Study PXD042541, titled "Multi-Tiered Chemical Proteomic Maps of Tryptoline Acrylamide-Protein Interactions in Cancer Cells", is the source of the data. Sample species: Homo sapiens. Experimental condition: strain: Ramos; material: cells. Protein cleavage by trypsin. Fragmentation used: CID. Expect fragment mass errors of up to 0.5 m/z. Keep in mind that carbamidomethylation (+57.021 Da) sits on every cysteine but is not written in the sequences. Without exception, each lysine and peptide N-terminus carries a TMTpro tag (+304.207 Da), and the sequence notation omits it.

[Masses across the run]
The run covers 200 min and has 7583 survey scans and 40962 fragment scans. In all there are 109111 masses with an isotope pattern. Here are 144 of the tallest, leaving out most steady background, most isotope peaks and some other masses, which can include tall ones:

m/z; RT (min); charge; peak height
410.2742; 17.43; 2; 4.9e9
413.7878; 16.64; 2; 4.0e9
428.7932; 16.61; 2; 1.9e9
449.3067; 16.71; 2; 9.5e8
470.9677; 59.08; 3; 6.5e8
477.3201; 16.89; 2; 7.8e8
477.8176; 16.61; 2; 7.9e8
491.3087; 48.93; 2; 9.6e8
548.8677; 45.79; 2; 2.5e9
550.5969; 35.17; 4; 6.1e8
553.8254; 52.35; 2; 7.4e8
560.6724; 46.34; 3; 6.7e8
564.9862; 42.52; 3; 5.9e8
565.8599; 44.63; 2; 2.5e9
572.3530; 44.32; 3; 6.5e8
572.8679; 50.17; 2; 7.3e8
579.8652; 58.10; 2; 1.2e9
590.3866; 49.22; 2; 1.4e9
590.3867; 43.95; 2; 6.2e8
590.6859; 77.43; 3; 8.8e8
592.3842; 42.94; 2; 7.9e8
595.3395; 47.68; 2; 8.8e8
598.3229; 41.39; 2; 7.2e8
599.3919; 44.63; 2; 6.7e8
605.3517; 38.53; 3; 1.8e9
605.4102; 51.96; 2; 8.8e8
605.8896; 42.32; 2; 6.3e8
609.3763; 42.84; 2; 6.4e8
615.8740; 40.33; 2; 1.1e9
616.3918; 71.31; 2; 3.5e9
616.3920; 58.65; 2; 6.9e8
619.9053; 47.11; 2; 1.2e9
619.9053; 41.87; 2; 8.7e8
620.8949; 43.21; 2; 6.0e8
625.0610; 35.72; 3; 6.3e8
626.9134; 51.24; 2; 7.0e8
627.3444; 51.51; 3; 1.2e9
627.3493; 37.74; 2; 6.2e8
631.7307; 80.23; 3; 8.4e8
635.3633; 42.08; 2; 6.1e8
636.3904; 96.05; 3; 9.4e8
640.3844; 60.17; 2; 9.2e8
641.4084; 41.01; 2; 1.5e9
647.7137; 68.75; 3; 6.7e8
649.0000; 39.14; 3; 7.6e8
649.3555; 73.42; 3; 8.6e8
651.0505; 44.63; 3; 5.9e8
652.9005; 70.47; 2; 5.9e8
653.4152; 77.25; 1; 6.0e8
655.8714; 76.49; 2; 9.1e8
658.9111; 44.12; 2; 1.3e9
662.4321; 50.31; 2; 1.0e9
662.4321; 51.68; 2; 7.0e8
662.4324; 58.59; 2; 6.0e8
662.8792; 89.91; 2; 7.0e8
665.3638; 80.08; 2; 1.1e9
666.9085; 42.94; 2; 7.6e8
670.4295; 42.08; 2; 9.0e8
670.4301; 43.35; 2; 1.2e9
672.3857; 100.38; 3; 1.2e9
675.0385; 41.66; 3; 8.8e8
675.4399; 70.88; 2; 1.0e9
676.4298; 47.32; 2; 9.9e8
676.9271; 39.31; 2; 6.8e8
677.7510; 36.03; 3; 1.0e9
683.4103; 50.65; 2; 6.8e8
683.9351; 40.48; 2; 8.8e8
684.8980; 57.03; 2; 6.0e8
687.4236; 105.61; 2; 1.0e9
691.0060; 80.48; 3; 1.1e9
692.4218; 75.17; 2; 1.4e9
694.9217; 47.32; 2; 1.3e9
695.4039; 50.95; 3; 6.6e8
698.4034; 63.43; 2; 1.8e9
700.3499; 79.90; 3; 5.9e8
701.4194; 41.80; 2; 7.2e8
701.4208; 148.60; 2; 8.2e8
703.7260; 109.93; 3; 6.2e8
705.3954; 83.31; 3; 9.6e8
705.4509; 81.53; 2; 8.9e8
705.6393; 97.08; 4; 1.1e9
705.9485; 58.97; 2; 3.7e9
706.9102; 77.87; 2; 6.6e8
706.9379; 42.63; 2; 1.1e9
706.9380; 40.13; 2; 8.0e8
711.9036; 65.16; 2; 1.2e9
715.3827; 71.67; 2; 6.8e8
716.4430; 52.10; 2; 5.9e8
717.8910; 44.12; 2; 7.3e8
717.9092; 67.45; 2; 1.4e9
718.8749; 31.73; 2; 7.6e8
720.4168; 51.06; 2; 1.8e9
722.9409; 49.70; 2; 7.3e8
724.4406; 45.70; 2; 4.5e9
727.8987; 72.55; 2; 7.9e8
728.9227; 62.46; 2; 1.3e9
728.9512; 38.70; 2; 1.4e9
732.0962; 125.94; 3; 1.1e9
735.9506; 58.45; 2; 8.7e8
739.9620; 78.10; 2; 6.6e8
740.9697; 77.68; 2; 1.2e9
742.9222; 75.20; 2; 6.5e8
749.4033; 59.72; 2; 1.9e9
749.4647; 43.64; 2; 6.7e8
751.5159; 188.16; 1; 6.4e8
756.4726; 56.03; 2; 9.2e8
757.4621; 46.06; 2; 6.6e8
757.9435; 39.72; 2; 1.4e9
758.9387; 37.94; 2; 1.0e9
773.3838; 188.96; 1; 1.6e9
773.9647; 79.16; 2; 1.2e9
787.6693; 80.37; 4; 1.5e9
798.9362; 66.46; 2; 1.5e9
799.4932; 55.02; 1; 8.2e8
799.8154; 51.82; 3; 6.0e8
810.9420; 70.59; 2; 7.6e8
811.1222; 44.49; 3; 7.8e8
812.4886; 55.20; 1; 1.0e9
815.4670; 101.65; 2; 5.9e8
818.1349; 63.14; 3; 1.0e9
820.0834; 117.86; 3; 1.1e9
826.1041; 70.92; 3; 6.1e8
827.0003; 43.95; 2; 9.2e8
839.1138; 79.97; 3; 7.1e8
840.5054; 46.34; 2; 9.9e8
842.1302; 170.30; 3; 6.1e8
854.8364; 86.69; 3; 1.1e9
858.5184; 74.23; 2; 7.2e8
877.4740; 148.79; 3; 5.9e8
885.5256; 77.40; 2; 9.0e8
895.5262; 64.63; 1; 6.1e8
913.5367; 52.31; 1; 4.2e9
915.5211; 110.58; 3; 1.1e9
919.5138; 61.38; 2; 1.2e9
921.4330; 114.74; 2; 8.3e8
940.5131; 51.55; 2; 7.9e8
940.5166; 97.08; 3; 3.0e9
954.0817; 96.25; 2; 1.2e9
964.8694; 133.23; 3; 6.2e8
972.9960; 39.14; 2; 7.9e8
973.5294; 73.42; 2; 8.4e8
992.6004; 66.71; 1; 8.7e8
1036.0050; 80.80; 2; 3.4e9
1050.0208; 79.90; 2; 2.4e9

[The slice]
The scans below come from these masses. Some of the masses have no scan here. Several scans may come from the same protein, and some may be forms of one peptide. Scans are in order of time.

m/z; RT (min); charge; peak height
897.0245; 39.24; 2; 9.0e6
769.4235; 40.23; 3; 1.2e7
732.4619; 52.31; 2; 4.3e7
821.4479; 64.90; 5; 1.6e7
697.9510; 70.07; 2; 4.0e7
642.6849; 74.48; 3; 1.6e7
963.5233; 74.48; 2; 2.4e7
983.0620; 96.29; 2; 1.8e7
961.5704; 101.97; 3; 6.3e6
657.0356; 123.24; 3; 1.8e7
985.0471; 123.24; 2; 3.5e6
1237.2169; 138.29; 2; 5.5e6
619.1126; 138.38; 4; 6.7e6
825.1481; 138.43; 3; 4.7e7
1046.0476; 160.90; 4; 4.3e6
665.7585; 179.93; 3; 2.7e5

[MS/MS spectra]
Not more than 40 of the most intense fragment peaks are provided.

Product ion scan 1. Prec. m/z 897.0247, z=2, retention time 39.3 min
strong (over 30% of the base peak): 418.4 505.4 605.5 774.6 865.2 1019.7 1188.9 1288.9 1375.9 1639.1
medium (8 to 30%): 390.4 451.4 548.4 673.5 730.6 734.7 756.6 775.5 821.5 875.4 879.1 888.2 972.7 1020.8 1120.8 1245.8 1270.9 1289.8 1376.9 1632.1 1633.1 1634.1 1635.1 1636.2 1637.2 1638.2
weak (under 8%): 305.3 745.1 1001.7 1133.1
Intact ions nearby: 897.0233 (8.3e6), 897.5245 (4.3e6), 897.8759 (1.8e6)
Best hit: LSPATPTSEGPK
Match confidence: 0.99
Source protein: Zinc finger protein 687 (ZNF687, Q8N1G0)
Fragment matches: 390.4 a1, 418.4 b1, 451.4 y1, 505.4 b2, 548.4 y2, 605.5 y3, 673.5 b4, 734.7 y4, 756.6 b5-H2O, 774.6 b5, 775.5 b5 M+1, 821.5 y5, 888.2 precursor-H2O 2+, 972.7 b7, 1001.7 y7-H2O, 1019.7 y7, 1020.8 y7 M+1, 1120.8 y8, 1188.9 b9, 1245.8 b10, 1270.9 y10-H2O, 1288.9 y10, 1289.8 y10 M+1, 1375.9 y11, 1376.9 y11 M+1

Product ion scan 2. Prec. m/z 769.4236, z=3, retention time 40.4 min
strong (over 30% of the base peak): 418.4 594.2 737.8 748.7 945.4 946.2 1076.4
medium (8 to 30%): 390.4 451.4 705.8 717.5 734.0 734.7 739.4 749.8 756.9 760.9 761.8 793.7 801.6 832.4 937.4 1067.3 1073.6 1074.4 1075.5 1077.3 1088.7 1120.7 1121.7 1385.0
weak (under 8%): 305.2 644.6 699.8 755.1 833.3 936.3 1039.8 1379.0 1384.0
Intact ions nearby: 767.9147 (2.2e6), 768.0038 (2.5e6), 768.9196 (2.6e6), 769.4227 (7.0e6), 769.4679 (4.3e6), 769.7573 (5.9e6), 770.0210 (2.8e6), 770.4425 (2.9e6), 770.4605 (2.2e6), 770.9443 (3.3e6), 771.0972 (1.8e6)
Best hit: LPECGSGDGSLQPPRK
Match confidence: 0.90
Source protein: DNA-directed RNA polymerase, mitochondrial (POLRMT, O00411)
Fragment matches: 390.4 a1, 418.4 b1, 451.4 y1, 594.2 y8 2+, 644.6 b3, 801.6 y4, 832.4 y13 2+, 936.3 y15-H2O 2+, 945.4 y15 2+, 1120.7 b8, 1121.7 b8 M+1

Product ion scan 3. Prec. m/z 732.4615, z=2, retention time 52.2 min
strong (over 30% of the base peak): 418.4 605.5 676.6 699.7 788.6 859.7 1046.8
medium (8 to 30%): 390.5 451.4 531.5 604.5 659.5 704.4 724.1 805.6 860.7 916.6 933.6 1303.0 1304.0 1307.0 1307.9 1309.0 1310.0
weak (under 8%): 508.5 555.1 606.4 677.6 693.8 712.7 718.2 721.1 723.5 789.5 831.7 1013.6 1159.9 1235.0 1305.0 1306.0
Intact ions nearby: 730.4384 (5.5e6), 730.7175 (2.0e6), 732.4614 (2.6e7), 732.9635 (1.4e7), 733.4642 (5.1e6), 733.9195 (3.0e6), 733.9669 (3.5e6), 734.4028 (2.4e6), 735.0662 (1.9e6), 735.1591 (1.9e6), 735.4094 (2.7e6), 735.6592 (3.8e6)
Best hit: LLQEAPGK
Match confidence: 0.99
Source protein: DNA-directed RNA polymerase, mitochondrial (POLRMT, O00411)
Fragment matches: 390.5 a1, 418.4 b1, 451.4 y1, 508.5 y2, 531.5 b2, 605.5 y3, 606.4 y3 M+1, 659.5 b3, 676.6 y4, 677.6 y4 M+1, 723.5 precursor-H2O 2+, 788.6 b4, 789.5 b4 M+1, 805.6 y5, 831.7 a5, 859.7 b5, 860.7 b5 M+1, 916.6 y6-NH3, 933.6 y6, 1013.6 b7, 1046.8 y7

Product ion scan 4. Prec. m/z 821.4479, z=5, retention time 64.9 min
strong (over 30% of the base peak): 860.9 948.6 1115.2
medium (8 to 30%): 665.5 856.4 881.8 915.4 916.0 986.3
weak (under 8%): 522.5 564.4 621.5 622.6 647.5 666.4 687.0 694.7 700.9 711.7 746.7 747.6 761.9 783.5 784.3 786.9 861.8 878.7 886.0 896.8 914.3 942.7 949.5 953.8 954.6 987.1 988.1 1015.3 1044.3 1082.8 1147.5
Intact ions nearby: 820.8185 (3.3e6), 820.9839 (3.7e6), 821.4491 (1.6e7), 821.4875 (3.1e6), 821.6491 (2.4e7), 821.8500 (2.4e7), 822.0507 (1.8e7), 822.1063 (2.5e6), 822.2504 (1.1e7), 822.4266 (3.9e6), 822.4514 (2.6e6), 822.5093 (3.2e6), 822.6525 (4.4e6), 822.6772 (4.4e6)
Best hit: TTGTPPDSSLVTYELHSRPEQDKFSQAAK
Match confidence: 0.90
Source protein: Dynactin subunit 2 (DCTN2, Q13561)
Fragment matches: 522.5 y2, 564.4 b3, 665.5 b4, 666.4 b4 M+1, 881.8 y17 3+, 915.4 y18 3+, 948.6 y19 3+, 986.3 y20 3+

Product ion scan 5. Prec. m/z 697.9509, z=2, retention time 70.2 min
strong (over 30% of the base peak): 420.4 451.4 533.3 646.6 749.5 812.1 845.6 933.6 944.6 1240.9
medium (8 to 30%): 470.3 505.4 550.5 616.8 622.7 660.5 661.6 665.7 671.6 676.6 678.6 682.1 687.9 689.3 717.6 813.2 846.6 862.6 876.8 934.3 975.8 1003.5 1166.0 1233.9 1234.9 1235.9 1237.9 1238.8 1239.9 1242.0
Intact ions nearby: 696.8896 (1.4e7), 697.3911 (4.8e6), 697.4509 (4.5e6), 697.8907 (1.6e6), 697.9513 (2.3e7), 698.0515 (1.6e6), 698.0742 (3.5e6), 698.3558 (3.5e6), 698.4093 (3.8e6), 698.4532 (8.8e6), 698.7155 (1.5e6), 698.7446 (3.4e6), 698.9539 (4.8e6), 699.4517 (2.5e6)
Best hit: DILAQVK
Match confidence: 0.99
Source protein: Insulin-like growth factor 2 mRNA-binding protein 1 (IGF2BP1, Q9NZI8) (or a close relative)
Fragment matches: 420.4 b1, 451.4 y1, 505.4 a2, 533.3 b2, 550.5 y2, 646.6 b3, 660.5 y3-H2O, 678.6 y3, 689.3 precursor-H2O 2+, 717.6 b4, 749.5 y4, 845.6 b5, 846.6 b5 M+1, 862.6 y5, 944.6 b6, 975.8 y6

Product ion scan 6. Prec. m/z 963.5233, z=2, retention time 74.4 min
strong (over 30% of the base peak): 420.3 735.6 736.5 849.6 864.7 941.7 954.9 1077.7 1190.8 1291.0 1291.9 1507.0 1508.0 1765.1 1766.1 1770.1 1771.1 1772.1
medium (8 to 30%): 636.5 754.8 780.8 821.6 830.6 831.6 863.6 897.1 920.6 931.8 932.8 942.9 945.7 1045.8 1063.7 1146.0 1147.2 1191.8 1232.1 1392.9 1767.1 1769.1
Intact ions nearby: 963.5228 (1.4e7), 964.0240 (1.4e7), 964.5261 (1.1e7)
Best hit: DNTTLLTQVQTTMR
Match confidence: 0.99
Source protein: Dynactin subunit 2 (DCTN2, Q13561)
Fragment matches: 420.3 b1, 636.5 y5, 735.6 y6, 736.5 b4, 821.6 a5, 831.6 b5-H2O, 849.6 b5, 863.6 y7, 945.7 b6-NH3, 954.9 precursor-H2O 2+, 1045.8 b7-H2O, 1063.7 b7, 1077.7 y9, 1190.8 y10, 1291.0 b9, 1291.9 y11, 1392.9 y12, 1507.0 y13, 1508.0 y13 M+1

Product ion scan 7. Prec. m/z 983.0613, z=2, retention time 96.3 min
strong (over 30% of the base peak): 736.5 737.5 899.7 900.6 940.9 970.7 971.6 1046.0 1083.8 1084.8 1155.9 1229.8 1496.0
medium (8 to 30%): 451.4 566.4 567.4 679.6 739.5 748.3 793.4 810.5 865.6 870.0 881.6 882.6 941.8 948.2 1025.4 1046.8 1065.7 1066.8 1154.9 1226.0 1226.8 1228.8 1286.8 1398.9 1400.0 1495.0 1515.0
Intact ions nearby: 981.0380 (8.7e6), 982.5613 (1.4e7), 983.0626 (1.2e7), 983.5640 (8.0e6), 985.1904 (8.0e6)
Best hit: FVQLQHNDIDK
Match confidence: 0.95
Source protein: Cytoplasmic polyadenylation element-binding protein 3 (CPEB3, Q8NE35)
Fragment matches: 451.4 y1, 566.4 y2, 679.6 y3 or b3, 1286.8 y8 or b8, 1400.0 b9, 1515.0 b10

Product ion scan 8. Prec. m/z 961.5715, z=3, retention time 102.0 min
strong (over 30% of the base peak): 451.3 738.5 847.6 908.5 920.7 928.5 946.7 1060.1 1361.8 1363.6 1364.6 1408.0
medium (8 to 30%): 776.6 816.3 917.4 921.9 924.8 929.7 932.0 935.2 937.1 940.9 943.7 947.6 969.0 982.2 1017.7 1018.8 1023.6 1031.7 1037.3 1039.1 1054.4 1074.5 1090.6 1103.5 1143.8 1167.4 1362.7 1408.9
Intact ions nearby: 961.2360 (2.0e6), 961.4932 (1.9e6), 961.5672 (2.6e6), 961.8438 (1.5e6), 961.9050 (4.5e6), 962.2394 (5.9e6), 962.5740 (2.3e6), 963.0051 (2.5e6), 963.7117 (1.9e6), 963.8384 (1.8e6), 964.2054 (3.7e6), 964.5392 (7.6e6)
Best hit: ETLQAVPKPGAFDLEQVK
Match confidence: 0.99
Source protein: DNA-directed RNA polymerase, mitochondrial (POLRMT, O00411)
Fragment matches: 451.3 y1, 738.5 b8 2+, 776.6 b4, 847.6 b5, 920.7 y5, 921.9 y5 M+1, 924.8 b12 2+, 946.7 b6, 947.6 b6 M+1, 969.0 y12 2+, 982.2 b13 2+, 1017.7 y6-H2O, 1018.8 y13 2+, 1054.4 y14 2+, 1103.5 b15 2+, 1167.4 b16 2+, 1408.0 y10, 1408.9 y10 M+1

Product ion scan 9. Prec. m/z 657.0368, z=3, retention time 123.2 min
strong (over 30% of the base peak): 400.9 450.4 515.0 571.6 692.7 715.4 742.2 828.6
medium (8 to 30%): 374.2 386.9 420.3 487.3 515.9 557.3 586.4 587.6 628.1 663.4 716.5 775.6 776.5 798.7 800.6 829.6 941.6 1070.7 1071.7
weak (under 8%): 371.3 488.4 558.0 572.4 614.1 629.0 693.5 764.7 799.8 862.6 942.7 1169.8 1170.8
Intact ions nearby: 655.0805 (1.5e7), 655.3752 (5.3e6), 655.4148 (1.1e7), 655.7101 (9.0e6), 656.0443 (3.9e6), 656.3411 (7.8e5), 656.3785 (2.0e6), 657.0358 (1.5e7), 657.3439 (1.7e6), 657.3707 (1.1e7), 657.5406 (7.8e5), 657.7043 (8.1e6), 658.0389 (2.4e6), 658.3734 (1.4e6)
Best hit: DWGHVELLEVLQAR
Match confidence: 0.99
Source protein: DNA-directed RNA polymerase, mitochondrial (POLRMT, O00411)
Fragment matches: 374.2 y3, 400.9 b4 2+, 420.3 b1, 450.4 b5 2+, 487.3 y4, 488.4 y4 M+1, 515.0 b6 2+, 571.6 b7 2+, 586.4 y5, 587.6 y5 M+1, 628.1 b8 2+, 663.4 b3, 692.7 b9 2+, 715.4 y6, 716.5 y6 M+1, 742.2 b10 2+, 775.6 y13 2+, 798.7 b11 2+, 800.6 b4, 828.6 y7, 829.6 y7 M+1, 862.6 b12 2+, 941.6 y8, 942.7 y8 M+1, 1070.7 y9, 1169.8 y10, 1170.8 y10 M+1

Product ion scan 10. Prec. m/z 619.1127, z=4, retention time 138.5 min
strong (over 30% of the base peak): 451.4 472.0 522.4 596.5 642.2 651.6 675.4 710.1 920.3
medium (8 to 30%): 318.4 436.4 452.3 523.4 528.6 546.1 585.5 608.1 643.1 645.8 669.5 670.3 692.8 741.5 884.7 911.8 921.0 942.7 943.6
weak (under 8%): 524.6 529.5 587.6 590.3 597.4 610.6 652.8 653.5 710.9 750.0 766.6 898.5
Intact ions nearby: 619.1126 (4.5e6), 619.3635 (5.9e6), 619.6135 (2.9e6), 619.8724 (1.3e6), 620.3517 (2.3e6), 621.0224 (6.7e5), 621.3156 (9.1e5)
Best hit: LLGPDAAINLTDPDGALAK
Match confidence: 0.99
Source protein: Dynactin subunit 2 (DCTN2, Q13561)
Fragment matches: 318.4 y3 2+, 436.4 b6 2+, 451.4 y1, 452.3 y1 M+1, 472.0 b7 2+, 522.4 y2, 523.4 y2 M+1, 528.6 b8 2+, 546.1 y8 2+, 585.5 b9 2+, 587.6 y9-H2O 2+, 596.5 y9 2+, 642.2 b10 2+, 692.8 b11 2+, 710.1 y11 2+, 750.0 b12 2+, 766.6 y12 2+, 884.7 b15 2+, 920.3 b16 2+, 942.7 b7

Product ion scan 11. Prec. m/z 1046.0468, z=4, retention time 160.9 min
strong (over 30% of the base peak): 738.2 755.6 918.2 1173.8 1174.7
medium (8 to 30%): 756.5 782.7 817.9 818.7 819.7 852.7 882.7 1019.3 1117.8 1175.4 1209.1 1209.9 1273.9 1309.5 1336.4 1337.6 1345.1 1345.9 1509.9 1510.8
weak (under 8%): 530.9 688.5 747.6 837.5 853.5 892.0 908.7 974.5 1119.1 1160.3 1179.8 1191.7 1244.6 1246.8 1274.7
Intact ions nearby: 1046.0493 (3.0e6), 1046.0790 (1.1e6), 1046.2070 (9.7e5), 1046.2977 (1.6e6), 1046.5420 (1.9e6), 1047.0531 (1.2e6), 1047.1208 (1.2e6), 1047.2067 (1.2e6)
Best hit: GEGAITSSAITTVAAEAPVLPLSTEPPAAPATSAYTCFR isolated at M+1
Match confidence: 0.90
Source protein: Zinc finger protein 687 (ZNF687, Q8N1G0)
Fragment matches: 755.6 y14 2+, 782.7 b14 2+, 882.7 b16 2+, 918.2 b17 2+, 1019.3 y19 2+, 1173.8 y22 2+, 1191.7 b10, 1209.1 y23 2+, 1244.6 y11, 1273.9 y24 2+, 1309.5 y25 2+, 1336.4 b25 2+, 1345.1 y26 2+, 1509.9 y14, 1510.8 y14 M+1

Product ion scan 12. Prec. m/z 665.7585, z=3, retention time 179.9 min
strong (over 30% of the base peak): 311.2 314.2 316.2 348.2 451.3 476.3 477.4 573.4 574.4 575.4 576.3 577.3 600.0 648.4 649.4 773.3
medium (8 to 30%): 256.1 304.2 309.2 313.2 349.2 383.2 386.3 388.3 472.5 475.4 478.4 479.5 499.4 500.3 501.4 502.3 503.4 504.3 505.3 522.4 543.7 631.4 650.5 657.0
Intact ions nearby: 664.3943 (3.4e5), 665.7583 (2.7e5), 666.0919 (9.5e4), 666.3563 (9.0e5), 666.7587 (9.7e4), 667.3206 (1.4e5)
Best hit: VLDLVLQLFQAK
Match confidence: 0.90
Source protein: DNA-directed RNA polymerase, mitochondrial (POLRMT, O00411)
Fragment matches: 451.3 y1, 499.4 b2-H2O, 504.3 y2-H2O, 505.3 y2-H2O M+1, 522.4 y2, 543.7 b7 2+, 576.3 y7 2+, 600.0 b8 2+, 773.3 b11 2+

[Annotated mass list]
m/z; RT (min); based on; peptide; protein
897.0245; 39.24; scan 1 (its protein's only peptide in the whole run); LSPATPTSEGPK; ZNF687 (rests on one peptide)
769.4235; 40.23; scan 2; LPECGSGDGSLQPPRK; POLRMT
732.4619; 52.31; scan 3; LLQEAPGK; POLRMT
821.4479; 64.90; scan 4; TTGTPPDSSLVTYELHSRPEQDKFSQAAK; DCTN2
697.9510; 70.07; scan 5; DILAQVK; IGF2BP1 (or a close relative)
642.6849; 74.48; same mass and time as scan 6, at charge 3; DNTTLLTQVQTTMR; DCTN2
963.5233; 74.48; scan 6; DNTTLLTQVQTTMR; DCTN2
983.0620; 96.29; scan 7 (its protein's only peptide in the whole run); FVQLQHNDIDK; CPEB3 (rests on one peptide)
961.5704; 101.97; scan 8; ETLQAVPKPGAFDLEQVK; POLRMT
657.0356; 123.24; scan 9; DWGHVELLEVLQAR; POLRMT
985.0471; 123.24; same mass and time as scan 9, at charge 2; DWGHVELLEVLQAR; POLRMT
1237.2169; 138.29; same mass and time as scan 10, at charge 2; LLGPDAAINLTDPDGALAK; DCTN2
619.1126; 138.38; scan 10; LLGPDAAINLTDPDGALAK; DCTN2
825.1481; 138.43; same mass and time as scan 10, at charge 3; LLGPDAAINLTDPDGALAK; DCTN2
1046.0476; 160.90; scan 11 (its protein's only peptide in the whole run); GEGAITSSAITTVAAEAPVLPLSTEPPAAPATSAYTCFR isolated at M+1; ZNF687 (rests on one peptide)
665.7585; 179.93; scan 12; VLDLVLQLFQAK; POLRMT

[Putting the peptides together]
- Scans 1 and 11: 2 peptides of Zinc finger protein 687 (ZNF687, Q8N1G0). These scans cover residues 373-384 and 636-674 of its 1237 residues.
- Scans 2, 3, 8, 9 and 12: 5 peptides of DNA-directed RNA polymerase, mitochondrial (POLRMT, O00411). These scans cover residues 56-69, 91-106, 194-201, 713-724 and 1206-1223 of its 1230 residues.
- Scans 4, 6 and 10: 3 peptides of Dynactin subunit 2 (DCTN2, Q13561). These scans cover residues 157-175, 195-223 and 366-379 of its 401 residues.